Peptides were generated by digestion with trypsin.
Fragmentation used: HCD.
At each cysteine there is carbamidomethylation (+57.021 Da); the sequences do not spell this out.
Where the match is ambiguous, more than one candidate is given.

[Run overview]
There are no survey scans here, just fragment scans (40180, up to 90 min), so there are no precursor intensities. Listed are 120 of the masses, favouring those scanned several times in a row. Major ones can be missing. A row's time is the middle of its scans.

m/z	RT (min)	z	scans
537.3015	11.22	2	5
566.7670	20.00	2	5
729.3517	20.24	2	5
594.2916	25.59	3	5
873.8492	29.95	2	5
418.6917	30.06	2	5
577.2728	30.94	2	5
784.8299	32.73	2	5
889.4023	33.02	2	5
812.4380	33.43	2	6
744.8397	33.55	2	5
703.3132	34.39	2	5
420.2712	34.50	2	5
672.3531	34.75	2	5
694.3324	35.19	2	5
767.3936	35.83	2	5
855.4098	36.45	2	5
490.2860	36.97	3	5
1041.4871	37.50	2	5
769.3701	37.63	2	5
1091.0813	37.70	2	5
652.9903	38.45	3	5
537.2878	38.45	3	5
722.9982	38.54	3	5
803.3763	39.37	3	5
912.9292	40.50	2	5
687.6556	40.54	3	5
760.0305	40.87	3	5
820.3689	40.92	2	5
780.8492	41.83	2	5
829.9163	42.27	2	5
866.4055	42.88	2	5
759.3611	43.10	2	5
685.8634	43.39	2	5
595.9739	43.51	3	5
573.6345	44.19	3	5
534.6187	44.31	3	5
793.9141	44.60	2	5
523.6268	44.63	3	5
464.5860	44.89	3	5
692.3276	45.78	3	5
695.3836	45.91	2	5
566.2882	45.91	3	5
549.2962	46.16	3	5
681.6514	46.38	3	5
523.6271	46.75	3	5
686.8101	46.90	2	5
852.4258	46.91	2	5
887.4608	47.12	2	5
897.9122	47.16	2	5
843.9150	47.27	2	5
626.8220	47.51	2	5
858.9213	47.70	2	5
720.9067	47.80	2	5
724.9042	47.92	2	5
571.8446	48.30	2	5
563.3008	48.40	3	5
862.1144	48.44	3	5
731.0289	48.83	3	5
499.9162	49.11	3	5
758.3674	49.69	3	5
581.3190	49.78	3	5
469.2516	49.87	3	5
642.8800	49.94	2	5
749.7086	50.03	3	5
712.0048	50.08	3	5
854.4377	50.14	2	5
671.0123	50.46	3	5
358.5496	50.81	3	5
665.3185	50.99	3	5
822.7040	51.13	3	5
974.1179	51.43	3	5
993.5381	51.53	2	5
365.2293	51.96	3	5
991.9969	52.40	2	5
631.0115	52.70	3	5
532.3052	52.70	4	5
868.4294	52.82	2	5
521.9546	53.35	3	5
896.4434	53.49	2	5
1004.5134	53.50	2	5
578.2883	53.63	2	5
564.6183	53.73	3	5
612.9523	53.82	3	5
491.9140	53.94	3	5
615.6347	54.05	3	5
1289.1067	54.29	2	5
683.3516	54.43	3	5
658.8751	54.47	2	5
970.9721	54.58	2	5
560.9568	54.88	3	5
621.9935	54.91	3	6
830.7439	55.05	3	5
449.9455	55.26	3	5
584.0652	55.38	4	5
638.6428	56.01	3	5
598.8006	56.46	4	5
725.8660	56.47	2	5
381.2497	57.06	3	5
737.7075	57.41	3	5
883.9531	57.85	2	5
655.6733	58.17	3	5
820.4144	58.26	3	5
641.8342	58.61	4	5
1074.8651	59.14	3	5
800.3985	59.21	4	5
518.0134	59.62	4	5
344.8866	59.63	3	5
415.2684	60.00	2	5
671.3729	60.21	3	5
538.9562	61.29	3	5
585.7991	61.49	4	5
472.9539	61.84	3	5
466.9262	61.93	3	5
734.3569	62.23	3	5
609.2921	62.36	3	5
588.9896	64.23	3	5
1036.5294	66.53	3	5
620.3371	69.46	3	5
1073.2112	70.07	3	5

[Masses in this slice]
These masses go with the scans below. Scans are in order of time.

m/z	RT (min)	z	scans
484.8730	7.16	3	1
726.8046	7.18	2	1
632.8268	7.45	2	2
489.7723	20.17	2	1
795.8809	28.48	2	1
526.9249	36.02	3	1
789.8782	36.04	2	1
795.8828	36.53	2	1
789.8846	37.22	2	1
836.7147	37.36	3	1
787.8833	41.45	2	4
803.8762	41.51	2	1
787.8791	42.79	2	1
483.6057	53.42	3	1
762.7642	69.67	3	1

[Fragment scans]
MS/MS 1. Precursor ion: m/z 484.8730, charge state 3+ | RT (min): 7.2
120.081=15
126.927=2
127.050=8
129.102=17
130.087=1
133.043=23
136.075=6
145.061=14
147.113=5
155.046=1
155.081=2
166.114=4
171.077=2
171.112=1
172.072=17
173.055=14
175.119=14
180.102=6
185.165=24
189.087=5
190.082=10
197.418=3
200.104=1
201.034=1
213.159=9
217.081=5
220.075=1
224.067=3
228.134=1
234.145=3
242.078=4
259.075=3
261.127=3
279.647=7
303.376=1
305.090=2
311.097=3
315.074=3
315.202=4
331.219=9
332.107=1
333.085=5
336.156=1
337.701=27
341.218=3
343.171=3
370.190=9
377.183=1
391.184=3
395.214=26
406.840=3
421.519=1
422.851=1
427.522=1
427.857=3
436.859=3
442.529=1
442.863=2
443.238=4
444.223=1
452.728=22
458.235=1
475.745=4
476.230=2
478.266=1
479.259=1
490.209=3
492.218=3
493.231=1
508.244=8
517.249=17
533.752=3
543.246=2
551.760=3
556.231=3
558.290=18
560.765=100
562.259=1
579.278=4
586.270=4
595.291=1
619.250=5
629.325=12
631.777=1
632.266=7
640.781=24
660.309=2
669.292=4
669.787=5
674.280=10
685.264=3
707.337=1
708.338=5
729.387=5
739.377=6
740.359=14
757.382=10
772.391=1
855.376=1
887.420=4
Ion assignments: immonium C(cam) = 133.04 | a2 = 145.06 | b2-H2O = 155.05 | y2^2+ = 166.11 | b2 = 173.06 | y1 = 175.12 | internal-SE-CO = 189.09 | internal-SE = 217.08 | a3 = 305.09 | b3-H2O = 315.07 | y2 = 331.22 | internal-SED = 332.11 | b3 = 333.09 | y5^2+ = 337.70 | y6^2+ = 395.21 | y10^3+ = 427.52 | y3-NH3 = 443.24 | y7^2+ = 452.73 | y8-H2O^2+ = 508.24 | y8^2+ = 517.25 | y9-H2O^2+ = 551.76 | y9^2+ = 560.77 | y10-H2O^2+ = 631.78 | y10-NH3^2+ = 632.27 | y10^2+ = 640.78 | y11^2+ = 669.29 | y6-NH3 = 772.39 | y7-NH3 = 887.42
Suggested sequence: DGCSEDDTLERR
Reliability: 99%

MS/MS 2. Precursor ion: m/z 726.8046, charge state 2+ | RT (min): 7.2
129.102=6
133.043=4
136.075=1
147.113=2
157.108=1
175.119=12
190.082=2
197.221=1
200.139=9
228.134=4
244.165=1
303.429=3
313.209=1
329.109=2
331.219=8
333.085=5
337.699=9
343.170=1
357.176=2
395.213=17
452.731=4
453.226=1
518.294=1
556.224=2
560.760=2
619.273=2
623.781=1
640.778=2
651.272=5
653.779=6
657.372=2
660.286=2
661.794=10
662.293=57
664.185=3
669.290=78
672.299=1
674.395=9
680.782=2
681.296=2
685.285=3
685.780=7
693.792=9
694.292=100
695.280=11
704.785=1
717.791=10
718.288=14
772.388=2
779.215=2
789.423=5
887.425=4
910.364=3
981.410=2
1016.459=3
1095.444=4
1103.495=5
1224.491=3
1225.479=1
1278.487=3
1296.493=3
Same neutral mass as scan 1, at another charge and at about the same time. Shared peaks include scan 1's b3, y1, y2, y6^2+, y7^2+, y9^2+, y10^2+ and y11^2+.
Ion assignments: immonium C(cam) = 133.04 | y1-H2O = 157.11 | y1 = 175.12 | y2-H2O = 313.21 | y2 = 331.22 | b3 = 333.09 | y6^2+ = 395.21 | y7^2+ = 452.73 | y9^2+ = 560.76 | y10^2+ = 640.78 | y5-NH3 = 657.37 | y11-H2O^2+ = 660.29 | b6 = 664.19 | y11^2+ = 669.29 | y5 = 674.40 | precursor-H2O^2+ = 717.79 | precursor-NH3^2+ = 718.29 | y6-NH3 = 772.39 | b7 = 779.22 | y6 = 789.42 | y7-NH3 = 887.43 | y8-NH3 = 1016.46 | y9-NH3 = 1103.50 | b11 = 1278.49
Suggested sequence: DGCSEDDTLERR
Reliability: 99%

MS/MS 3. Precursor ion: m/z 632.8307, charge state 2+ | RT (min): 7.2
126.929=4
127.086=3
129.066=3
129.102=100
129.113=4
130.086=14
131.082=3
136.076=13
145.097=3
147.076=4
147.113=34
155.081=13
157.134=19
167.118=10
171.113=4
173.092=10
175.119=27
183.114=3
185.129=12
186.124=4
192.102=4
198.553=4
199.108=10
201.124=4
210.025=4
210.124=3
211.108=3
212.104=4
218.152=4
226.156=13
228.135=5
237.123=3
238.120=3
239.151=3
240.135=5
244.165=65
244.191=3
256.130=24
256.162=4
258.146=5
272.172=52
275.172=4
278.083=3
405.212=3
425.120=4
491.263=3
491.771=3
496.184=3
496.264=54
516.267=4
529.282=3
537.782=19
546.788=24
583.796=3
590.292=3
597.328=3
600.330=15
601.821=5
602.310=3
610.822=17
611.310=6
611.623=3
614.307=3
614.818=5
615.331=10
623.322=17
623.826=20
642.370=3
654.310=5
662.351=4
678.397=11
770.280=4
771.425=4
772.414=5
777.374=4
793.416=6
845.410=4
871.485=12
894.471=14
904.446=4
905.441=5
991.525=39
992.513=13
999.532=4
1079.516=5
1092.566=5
Ion assignments: y1-H2O = 129.10 | y1-NH3 = 130.09 | a2 = 145.10 | y1 = 147.11 | b2-H2O = 155.08 | b2 = 173.09 | b3-H2O = 256.13 | y2-NH3 = 258.15 | y2 = 275.17 | y9^2+ = 496.26 | y10-H2O^2+ = 537.78 | y10^2+ = 546.79 | precursor-H2O^2+ = 623.83 | y6 = 678.40 | y7 = 793.42 | y8 = 894.47 | y9 = 991.53 | y10 = 1092.57
Suggested sequence: ATTPTDGAFKQK
Reliability: 95%

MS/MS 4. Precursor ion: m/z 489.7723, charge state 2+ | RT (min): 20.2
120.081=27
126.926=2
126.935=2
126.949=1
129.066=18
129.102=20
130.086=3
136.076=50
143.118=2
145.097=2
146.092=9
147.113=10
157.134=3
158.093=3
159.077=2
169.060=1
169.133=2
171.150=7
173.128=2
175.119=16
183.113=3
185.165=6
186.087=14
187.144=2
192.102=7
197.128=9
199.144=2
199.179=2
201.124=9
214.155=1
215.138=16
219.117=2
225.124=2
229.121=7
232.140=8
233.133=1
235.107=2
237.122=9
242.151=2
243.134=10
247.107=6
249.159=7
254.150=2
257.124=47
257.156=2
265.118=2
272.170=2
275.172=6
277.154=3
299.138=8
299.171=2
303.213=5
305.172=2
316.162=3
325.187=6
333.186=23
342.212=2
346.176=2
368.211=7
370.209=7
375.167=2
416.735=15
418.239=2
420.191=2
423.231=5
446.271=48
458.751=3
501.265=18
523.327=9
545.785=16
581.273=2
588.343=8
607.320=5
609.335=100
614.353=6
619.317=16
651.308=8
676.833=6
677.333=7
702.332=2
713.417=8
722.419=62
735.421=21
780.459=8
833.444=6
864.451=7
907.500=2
Ion assignments: b2 = 129.07 | immonium Y = 136.08 | y1-NH3 = 158.09 | internal-TG = 159.08 | y1 = 175.12 | internal-GQ = 186.09 | internal-IT-CO = 187.14 | internal-IT-H2O = 197.13 | internal-QL-CO = 214.16 | internal-IT = 215.14 | y2 = 232.14 | internal-QL = 242.15 | internal-LY-CO = 249.16 | b3 = 257.12 | internal-LY = 277.15 | internal-GQL = 299.17 | y5^2+ = 305.17 | y3-NH3 = 316.16 | y3 = 333.19 | a4 = 342.21 | b4 = 370.21 | y7-H2O^2+ = 416.74 | y4 = 446.27 | y5 = 609.34 | y6 = 722.42 | y7-NH3 = 833.44 | y8 = 907.50
Suggested sequence: AGQLYITGR
Reliability: 99%

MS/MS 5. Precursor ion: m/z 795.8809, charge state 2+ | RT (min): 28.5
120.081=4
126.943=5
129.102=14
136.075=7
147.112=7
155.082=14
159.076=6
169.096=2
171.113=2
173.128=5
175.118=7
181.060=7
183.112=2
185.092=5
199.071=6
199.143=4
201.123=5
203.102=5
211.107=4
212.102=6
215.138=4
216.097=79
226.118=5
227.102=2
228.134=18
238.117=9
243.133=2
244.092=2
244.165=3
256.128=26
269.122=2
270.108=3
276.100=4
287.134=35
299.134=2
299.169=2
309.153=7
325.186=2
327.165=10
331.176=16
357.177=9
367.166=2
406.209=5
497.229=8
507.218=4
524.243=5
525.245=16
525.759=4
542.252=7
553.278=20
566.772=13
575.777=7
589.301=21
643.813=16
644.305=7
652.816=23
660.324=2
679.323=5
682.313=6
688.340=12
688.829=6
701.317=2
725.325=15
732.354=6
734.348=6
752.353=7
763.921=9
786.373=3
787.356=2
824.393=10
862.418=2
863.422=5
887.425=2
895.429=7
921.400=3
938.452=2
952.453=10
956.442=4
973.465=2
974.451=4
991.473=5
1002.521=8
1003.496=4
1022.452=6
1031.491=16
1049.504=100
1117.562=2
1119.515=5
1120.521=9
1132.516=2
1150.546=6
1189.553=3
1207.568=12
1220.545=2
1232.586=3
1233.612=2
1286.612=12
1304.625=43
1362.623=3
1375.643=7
Ion assignments: immonium F = 120.08 | y1-H2O = 129.10 | y1 = 147.11 | internal-PG = 155.08 | internal-GT = 159.08 | internal-AP = 169.10 | internal-AV = 171.11 | b2-NH3 = 199.07 | b2 = 216.10 | internal-APG = 226.12 | internal-GAV = 228.13 | internal-PGT-H2O = 238.12 | internal-PGT = 256.13 | b3-H2O = 269.12 | b3-NH3 = 270.11 | b3 = 287.13 | internal-PGAV = 325.19 | internal-APGT = 327.17 | y2-H2O = 331.18 | b4-NH3 = 367.17 | y3 = 406.21 | b6-H2O = 524.24 | b6 = 542.25 | y4 = 553.28 | y11-H2O^2+ = 566.77 | y11^2+ = 575.78 | y13-H2O^2+ = 643.81 | y13-NH3^2+ = 644.31 | y13^2+ = 652.82 | y14-H2O^2+ = 679.32 | y14^2+ = 688.34 | y6 = 725.33 | y15^2+ = 752.35 | precursor-NH3^2+ = 787.36 | y7 = 824.39 | y8 = 895.43 | y9 = 952.45 | y10-H2O = 1031.49 | y10 = 1049.50 | y11 = 1150.55 | y12-H2O = 1189.55 | y12 = 1207.57 | y13-H2O = 1286.61 | y13 = 1304.63 | y14 = 1375.64
Suggested sequence: SQAPGTPGAVGDFGW[Oxidation]K
Reliability: 75%

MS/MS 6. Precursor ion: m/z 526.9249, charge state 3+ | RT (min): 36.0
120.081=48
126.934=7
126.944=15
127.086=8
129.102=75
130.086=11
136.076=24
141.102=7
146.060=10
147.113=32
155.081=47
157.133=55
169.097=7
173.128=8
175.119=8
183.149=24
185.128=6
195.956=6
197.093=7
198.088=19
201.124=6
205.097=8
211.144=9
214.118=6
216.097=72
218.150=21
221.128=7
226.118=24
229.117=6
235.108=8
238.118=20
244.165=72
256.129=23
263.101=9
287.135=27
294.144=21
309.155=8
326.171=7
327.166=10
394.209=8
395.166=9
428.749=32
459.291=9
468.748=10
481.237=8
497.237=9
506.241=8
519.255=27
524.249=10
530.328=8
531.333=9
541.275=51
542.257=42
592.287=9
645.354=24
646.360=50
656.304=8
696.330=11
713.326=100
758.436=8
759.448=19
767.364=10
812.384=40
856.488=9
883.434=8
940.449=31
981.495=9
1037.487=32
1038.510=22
Ion assignments: immonium F = 120.08 | internal-PG-CO = 127.09 | y1-H2O = 129.10 | y1-NH3 = 130.09 | y1 = 147.11 | internal-PG = 155.08 | y2^2+ = 169.10 | b2-H2O = 198.09 | internal-FG = 205.10 | b2 = 216.10 | internal-APG = 226.12 | internal-DF-CO = 235.11 | internal-PGT-H2O = 238.12 | internal-PGT = 256.13 | internal-DF = 263.10 | b3 = 287.14 | internal-APGT = 327.17 | y3 = 394.21 | internal-PGTPGA = 481.24 | internal-PGAVGD = 497.24 | y10^2+ = 519.26 | b6-H2O = 524.25 | y4 = 541.28 | b6 = 542.26 | y5 = 656.30 | b8 = 696.33 | y6 = 713.33 | b9 = 767.36 | y7 = 812.38 | y8 = 883.43 | y9 = 940.45 | y10 = 1037.49
Suggested sequence: SQAPGTPGAVGDFGW[Trp->Kynurenin]K
Reliability: 90%

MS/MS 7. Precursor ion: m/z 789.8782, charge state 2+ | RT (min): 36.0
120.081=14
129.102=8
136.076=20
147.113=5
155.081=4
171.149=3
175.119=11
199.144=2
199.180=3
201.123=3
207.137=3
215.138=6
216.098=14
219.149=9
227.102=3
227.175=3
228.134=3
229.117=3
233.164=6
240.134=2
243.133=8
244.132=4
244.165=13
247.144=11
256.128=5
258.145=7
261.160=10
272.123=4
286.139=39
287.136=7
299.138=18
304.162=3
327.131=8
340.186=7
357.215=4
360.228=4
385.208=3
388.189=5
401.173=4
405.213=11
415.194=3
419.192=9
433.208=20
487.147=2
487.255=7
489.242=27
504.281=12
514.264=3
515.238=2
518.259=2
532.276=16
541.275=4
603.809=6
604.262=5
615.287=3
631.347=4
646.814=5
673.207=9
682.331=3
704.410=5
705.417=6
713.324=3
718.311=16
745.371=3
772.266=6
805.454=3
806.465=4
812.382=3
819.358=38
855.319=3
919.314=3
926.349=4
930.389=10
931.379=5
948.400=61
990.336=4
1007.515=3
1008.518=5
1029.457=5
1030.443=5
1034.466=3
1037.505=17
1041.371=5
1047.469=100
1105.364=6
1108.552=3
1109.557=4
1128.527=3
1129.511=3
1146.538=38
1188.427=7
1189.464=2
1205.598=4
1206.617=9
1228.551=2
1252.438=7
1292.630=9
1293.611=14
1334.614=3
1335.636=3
The same neutral mass and time as scan 6, whose b2, b3, y4, y6, y7 and y10 recur. So this is probably the same peptide, though this scan can't settle it alone.
Ion assignments: none
Suggested sequence: no reliable match

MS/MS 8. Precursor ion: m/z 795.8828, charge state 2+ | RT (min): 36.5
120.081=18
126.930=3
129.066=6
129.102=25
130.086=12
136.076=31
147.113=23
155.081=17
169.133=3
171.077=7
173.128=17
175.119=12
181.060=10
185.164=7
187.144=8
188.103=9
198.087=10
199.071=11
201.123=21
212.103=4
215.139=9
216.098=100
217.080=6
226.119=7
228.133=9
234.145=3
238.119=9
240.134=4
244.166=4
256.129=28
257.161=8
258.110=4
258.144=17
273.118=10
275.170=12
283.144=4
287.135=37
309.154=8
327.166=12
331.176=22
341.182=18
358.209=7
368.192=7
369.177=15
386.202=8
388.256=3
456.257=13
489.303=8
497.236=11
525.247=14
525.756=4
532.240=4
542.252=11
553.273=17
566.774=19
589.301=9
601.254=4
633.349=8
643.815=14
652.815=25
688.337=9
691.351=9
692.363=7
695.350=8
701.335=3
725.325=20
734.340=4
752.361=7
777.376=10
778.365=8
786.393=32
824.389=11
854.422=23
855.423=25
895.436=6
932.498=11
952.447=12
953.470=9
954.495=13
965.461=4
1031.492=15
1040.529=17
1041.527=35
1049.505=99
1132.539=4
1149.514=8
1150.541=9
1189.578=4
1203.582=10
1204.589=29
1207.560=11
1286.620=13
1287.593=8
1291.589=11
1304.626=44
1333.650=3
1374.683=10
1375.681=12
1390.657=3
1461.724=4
Against scan 6, this peptide measures about 12.00 Da heavier. Recurring here: that scan's b2, b3, b6 and y1. Shifted by that mass: scan 6's y4 to 553.27, y6 to 725.33, y7 to 824.39, y8 to 895.44, y9 to 952.45.
Ion assignments: immonium F = 120.08 | internal-GA = 129.07 | y1-H2O = 129.10 | y1-NH3 = 130.09 | y1 = 147.11 | internal-PG = 155.08 | a2 = 188.10 | b2-H2O = 198.09 | b2-NH3 = 199.07 | b2 = 216.10 | internal-APG = 226.12 | internal-GAV = 228.13 | internal-PGT-H2O = 238.12 | internal-PGT = 256.13 | b3 = 287.14 | internal-APGT = 327.17 | y2-H2O = 331.18 | internal-PGAVGD = 497.24 | y10^2+ = 525.25 | b6 = 542.25 | y4 = 553.27 | y11-H2O^2+ = 566.77 | y13-H2O^2+ = 643.82 | y13^2+ = 652.82 | y14^2+ = 688.34 | y6 = 725.33 | y15^2+ = 752.36 | y7 = 824.39 | y8 = 895.44 | y9 = 952.45 | y10-H2O = 1031.49 | y10 = 1049.51 | y11-H2O = 1132.54 | y11 = 1150.54 | y12-H2O = 1189.58 | y12 = 1207.56 | y13-H2O = 1286.62 | y13-NH3 = 1287.59 | y13 = 1304.63 | y14 = 1375.68
Suggested sequence: SQAPGTPGAVGDFGW[Oxidation]K
Reliability: 75%

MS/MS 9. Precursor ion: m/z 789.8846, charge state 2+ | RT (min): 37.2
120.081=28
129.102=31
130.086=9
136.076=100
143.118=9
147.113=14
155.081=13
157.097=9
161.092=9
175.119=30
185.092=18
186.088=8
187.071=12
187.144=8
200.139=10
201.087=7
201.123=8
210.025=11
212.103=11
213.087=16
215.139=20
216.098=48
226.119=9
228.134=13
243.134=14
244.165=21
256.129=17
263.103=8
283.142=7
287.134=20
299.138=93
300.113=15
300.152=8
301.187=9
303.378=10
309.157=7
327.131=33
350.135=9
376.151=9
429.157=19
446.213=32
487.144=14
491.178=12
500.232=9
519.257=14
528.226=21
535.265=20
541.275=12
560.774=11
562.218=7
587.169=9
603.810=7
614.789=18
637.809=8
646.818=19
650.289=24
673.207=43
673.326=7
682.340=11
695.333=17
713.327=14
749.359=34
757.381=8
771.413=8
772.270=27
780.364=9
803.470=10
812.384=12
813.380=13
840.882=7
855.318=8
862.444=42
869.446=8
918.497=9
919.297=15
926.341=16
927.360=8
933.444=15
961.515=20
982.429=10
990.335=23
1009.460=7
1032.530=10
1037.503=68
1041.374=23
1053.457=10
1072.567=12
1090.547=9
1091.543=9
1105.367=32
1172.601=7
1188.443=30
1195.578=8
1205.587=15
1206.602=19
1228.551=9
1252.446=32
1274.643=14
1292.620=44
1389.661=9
Same neutral mass as scan 6, in a different charge state. Shared peaks include that scan's b2, b3, y1, y4, y6, y7, y10 and y10^2+.
Ion assignments: immonium F = 120.08 | y1-H2O = 129.10 | y1-NH3 = 130.09 | y1 = 147.11 | b2 = 216.10 | internal-APG = 226.12 | internal-GAV = 228.13 | internal-PGT = 256.13 | b3 = 287.13 | y10^2+ = 519.26 | y4 = 541.28 | y11-H2O^2+ = 560.77 | y13-H2O^2+ = 637.81 | y13^2+ = 646.82 | y14-H2O^2+ = 673.33 | y14^2+ = 682.34 | y6 = 713.33 | b9-H2O = 749.36 | y7 = 812.38 | y10 = 1037.50 | y12 = 1195.58 | y13 = 1292.62
Suggested sequence: SQAPGTPGAVGDFGW[Trp->Kynurenin]K
Reliability: 85%

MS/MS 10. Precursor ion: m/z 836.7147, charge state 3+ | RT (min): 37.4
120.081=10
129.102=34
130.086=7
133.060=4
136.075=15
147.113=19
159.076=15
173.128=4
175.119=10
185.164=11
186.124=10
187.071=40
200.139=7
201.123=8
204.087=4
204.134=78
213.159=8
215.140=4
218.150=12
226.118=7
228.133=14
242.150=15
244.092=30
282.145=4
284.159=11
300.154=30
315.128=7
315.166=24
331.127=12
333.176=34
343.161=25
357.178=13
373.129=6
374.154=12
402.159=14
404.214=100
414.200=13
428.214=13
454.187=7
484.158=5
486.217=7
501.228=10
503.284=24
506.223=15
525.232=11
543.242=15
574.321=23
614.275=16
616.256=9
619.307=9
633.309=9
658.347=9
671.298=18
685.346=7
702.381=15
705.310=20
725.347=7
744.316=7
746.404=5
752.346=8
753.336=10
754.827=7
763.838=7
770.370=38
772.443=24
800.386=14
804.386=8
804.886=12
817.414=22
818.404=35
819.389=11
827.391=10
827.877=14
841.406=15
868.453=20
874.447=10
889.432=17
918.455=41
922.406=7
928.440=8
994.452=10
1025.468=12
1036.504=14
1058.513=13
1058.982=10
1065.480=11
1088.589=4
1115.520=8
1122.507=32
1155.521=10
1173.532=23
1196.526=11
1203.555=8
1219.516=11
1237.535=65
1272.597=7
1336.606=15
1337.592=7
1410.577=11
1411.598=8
Ion assignments: y1-H2O = 129.10 | y1-NH3 = 130.09 | y1 = 147.11 | a2 = 159.08 | y2-H2O = 186.12 | b2 = 187.07 | internal-QV-CO = 200.14 | y2 = 204.13 | internal-QV = 228.13 | internal-LQ = 242.15 | internal-QD = 244.09 | b3-H2O = 282.15 | b3 = 300.15 | internal-QDA = 315.13 | y3-H2O = 315.17 | internal-SDQ = 331.13 | y3 = 333.18 | internal-DQV = 343.16 | internal-LQD = 357.18 | internal-ASDQ = 402.16 | y4 = 404.21 | internal-DQAV = 414.20 | b4 = 428.21 | y5 = 503.28 | b5-H2O = 525.23 | b5 = 543.24 | y6 = 574.32 | b6 = 614.28 | b7 = 671.30 | y7-NH3 = 685.35 | y7 = 702.38 | b8-H2O = 752.35 | b8-NH3 = 753.34 | b8 = 770.37 | y8-NH3 = 800.39 | y8 = 817.41 | b9 = 841.41 | y9 = 918.46 | b10 = 928.44 | b11-H2O = 1025.47 | y11-CH4SO = 1058.51 | y10 = 1065.48 | y11 = 1122.51 | y12-CH4SO = 1173.53 | y12-H2O = 1219.52 | y12 = 1237.54 | y13 = 1336.61
Suggested sequence: DALQDAGVASDQVDGM[Oxidation]TDQAVAEGK isolated at M+1
Reliability: 99%

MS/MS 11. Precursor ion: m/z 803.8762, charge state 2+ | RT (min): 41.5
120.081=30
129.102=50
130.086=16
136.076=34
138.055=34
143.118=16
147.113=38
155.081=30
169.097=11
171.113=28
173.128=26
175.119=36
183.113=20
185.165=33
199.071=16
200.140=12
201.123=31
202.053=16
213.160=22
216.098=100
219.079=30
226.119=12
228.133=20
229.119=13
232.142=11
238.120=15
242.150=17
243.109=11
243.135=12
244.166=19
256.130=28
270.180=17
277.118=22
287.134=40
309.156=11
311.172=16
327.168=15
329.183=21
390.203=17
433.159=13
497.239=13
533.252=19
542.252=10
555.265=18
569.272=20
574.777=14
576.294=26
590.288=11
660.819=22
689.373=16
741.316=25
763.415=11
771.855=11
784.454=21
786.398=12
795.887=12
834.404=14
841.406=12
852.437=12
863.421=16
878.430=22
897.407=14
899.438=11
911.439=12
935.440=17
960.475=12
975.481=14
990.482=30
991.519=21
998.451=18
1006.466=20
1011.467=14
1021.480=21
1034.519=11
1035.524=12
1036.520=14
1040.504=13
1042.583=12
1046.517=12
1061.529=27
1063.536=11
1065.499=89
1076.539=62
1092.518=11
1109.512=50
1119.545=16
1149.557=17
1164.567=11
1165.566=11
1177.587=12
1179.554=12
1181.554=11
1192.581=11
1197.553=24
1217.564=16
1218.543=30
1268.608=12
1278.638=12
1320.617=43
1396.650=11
Ion assignments: immonium F = 120.08 | y1-H2O = 129.10 | y1-NH3 = 130.09 | y1 = 147.11 | b2-NH3 = 199.07 | b2 = 216.10 | internal-APG = 226.12 | internal-GAV = 228.13 | internal-PGT-H2O = 238.12 | internal-PGT = 256.13 | b3 = 287.13 | internal-APGT = 327.17 | y10^2+ = 533.25 | b6 = 542.25 | y4 = 569.27 | y11-H2O^2+ = 574.78 | y13^2+ = 660.82 | y6 = 741.32 | y10 = 1065.50 | y13 = 1320.62
Suggested sequence: SQAPGTPGAVGDFGW[Dioxidation]K
Reliability: 40%

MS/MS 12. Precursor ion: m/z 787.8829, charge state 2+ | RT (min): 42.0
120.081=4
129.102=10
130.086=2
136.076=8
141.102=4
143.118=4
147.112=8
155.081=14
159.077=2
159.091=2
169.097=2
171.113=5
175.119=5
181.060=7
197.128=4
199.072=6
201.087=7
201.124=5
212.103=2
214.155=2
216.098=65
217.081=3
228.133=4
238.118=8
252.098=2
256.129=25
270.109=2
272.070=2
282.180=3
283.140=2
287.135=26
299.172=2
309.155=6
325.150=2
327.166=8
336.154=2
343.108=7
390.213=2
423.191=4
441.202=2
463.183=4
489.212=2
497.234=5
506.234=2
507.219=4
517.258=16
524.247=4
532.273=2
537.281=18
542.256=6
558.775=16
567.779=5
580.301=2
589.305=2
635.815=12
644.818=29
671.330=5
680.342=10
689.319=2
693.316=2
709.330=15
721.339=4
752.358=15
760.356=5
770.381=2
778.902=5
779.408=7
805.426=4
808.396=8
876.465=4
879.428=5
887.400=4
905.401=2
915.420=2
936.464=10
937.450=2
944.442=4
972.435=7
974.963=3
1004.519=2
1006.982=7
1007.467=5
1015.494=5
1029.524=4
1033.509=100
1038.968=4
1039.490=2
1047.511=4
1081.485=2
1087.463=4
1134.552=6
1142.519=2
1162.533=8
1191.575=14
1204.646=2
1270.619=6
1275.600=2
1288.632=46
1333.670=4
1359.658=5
Compared with scan 6, the neutral mass is about 4.00 Da lighter. Shared peaks include scan 6's b2, b3, b6 and y1. Shifted by that mass: scan 6's y3 to 390.21, y4 to 537.28, y6 to 709.33, y7 to 808.40, y8 to 879.43.
Ion assignments: immonium F = 120.08 | y1-H2O = 129.10 | y1-NH3 = 130.09 | internal-AP-CO = 141.10 | internal-AV-CO = 143.12 | y1 = 147.11 | internal-PG = 155.08 | internal-GT = 159.08 | immonium W = 159.09 | internal-AP = 169.10 | internal-AV = 171.11 | b2-NH3 = 199.07 | b2 = 216.10 | internal-GAV = 228.13 | internal-PGT-H2O = 238.12 | internal-PGT = 256.13 | b3-NH3 = 270.11 | b3 = 287.14 | internal-APGT = 327.17 | y3 = 390.21 | internal-PGAVGD = 497.23 | y10^2+ = 517.26 | b6-H2O = 524.25 | y4 = 537.28 | b6 = 542.26 | y11-H2O^2+ = 558.78 | y11^2+ = 567.78 | y13-H2O^2+ = 635.82 | y13^2+ = 644.82 | y14-H2O^2+ = 671.33 | y14^2+ = 680.34 | y6 = 709.33 | y7 = 808.40 | y8 = 879.43 | y9 = 936.46 | y10-H2O = 1015.49 | y10 = 1033.51 | y11 = 1134.55 | y12 = 1191.58 | y13-H2O = 1270.62 | y13 = 1288.63 | y14 = 1359.66
Suggested sequence: SQAPGTPGAVGDFGWK
Reliability: 99%

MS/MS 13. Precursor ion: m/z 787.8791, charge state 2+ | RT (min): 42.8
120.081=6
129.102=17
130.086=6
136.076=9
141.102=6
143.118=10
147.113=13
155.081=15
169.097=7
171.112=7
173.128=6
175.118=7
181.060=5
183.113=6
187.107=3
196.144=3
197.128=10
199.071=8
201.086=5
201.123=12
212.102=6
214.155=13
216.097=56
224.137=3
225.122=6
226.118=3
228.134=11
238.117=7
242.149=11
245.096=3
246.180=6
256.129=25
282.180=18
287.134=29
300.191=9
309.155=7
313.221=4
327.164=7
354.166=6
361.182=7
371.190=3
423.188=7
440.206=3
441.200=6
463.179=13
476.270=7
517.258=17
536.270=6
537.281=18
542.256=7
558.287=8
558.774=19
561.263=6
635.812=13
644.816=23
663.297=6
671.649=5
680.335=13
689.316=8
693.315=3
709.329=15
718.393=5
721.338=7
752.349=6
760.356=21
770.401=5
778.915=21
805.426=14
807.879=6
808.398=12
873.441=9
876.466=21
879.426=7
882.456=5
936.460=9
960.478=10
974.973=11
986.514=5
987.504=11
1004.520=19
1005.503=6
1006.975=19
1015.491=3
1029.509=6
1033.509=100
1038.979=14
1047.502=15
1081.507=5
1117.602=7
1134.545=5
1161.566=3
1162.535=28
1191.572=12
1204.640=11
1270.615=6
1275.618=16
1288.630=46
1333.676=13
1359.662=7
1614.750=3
Same precursor as scan 12. Recurring here: that scan's y10, y10^2+, y11, y12, y13, y13^2+, y14 and y14^2+.
Ion assignments: immonium F = 120.08 | y1-H2O = 129.10 | y1-NH3 = 130.09 | y1 = 147.11 | b2-NH3 = 199.07 | b2 = 216.10 | internal-APG = 226.12 | internal-GAV = 228.13 | internal-PGT-H2O = 238.12 | internal-PGT = 256.13 | b3 = 287.13 | internal-APGT = 327.16 | y10^2+ = 517.26 | y4 = 537.28 | b6 = 542.26 | y11-H2O^2+ = 558.77 | y13-H2O^2+ = 635.81 | y13^2+ = 644.82 | y14^2+ = 680.34 | y6 = 709.33 | y7 = 808.40 | y8 = 879.43 | y9 = 936.46 | y10-H2O = 1015.49 | y10 = 1033.51 | y11 = 1134.55 | y12 = 1191.57 | y13-H2O = 1270.62 | y13 = 1288.63 | y14 = 1359.66
Suggested sequence: SQAPGTPGAVGDFGWK
Reliability: 90%

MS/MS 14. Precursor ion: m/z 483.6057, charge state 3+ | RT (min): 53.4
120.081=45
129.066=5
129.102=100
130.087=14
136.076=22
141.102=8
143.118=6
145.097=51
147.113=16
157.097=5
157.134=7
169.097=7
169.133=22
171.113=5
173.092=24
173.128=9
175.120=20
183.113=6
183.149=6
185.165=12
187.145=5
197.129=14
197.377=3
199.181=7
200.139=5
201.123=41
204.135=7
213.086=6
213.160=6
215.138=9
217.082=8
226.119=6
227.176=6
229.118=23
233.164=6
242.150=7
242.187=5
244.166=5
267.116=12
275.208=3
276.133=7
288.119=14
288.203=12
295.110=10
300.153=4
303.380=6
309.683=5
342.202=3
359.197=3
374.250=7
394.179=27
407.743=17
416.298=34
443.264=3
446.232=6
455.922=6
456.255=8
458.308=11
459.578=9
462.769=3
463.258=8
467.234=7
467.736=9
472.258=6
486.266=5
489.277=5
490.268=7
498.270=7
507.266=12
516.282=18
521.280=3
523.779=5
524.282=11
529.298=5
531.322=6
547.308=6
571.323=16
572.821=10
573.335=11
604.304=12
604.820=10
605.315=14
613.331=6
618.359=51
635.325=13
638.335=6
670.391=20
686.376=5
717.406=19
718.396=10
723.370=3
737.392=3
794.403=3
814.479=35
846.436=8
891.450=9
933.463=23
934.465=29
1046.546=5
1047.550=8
Ion assignments: immonium F = 120.08 | y1-H2O = 129.10 | y1-NH3 = 130.09 | y1 = 147.11 | y3-NH3^2+ = 200.14 | a2 = 267.12 | b2 = 295.11 | y5^2+ = 309.68 | b3 = 394.18 | y7^2+ = 407.74 | y3 = 416.30 | b4-CH4SO = 443.26 | y8-H2O^2+ = 462.77 | y8-NH3^2+ = 463.26 | b4 = 507.27 | y4 = 531.32 | b5-CH4SO = 571.32 | y5 = 618.36 | b5 = 635.33 | y7 = 814.48
Suggested sequence: M[Oxidation]FVLQPVSDIRK
Reliability: 90%

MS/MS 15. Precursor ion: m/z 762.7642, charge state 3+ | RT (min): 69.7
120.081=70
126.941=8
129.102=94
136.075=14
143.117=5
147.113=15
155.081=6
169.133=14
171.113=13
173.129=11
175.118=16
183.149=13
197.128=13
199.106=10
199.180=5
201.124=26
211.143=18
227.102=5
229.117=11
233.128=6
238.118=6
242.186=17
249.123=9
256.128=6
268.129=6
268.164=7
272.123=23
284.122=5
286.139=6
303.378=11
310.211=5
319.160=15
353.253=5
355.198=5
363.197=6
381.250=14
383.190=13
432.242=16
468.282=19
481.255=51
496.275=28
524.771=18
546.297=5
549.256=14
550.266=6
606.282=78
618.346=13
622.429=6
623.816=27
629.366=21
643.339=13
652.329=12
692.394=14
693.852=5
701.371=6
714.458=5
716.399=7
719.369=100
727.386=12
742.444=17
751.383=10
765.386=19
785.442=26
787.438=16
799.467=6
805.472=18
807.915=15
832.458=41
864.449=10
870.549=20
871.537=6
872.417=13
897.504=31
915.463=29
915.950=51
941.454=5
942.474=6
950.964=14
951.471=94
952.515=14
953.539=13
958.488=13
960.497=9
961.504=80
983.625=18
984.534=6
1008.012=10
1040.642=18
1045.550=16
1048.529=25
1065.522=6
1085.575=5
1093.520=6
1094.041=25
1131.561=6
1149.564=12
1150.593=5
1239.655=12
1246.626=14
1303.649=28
Ion assignments: immonium F = 120.08 | y1-H2O = 129.10 | y1 = 147.11 | internal-GPT-H2O = 238.12 | b2 = 242.19 | internal-GPT = 256.13 | internal-PTS-H2O = 268.13 | internal-PLG = 268.16 | internal-PTS = 286.14 | y3 = 319.16 | internal-PLGI = 381.25 | y7^2+ = 383.19 | y4 = 432.24 | y9^2+ = 481.26 | y10^2+ = 524.77 | y6 = 618.35 | b6 = 622.43 | y12^2+ = 623.82 | internal-PLGITF = 629.37 | y13^2+ = 652.33 | y7 = 765.39 | y8 = 864.45 | b8 = 870.55 | y9-CH4SO = 897.50 | y9 = 961.50 | b9 = 983.63 | y10-CH4SO = 984.53 | b10 = 1040.64 | y10 = 1048.53 | y11-CH4SO = 1085.58 | y11-H2O = 1131.56 | y11 = 1149.56 | y13-CH4SO = 1239.66 | y12 = 1246.63 | y13 = 1303.65
Suggested sequence: LKPLGITFIGPTSPVM[Oxidation]SVLGDK
Reliability: 99%

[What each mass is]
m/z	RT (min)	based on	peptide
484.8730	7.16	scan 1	DGCSEDDTLERR
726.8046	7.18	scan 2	DGCSEDDTLERR
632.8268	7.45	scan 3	ATTPTDGAFKQK
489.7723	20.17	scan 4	AGQLYITGR
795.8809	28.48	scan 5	SQAPGTPGAVGDFGW[Oxidation]K (uncertain)
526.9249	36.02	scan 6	SQAPGTPGAVGDFGW[Trp->Kynurenin]K
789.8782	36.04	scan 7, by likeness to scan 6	SQAPGTPGAVGDFGW[Trp->Kynurenin]K
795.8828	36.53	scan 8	SQAPGTPGAVGDFGW[Oxidation]K (uncertain)
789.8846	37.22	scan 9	SQAPGTPGAVGDFGW[Trp->Kynurenin]K
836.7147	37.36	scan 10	DALQDAGVASDQVDGM[Oxidation]TDQAVAEGK isolated at M+1
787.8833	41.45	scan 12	SQAPGTPGAVGDFGWK
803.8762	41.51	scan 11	SQAPGTPGAVGDFGW[Dioxidation]K (only a guess)
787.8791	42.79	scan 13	SQAPGTPGAVGDFGWK
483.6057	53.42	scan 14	M[Oxidation]FVLQPVSDIRK
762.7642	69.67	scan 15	LKPLGITFIGPTSPVM[Oxidation]SVLGDK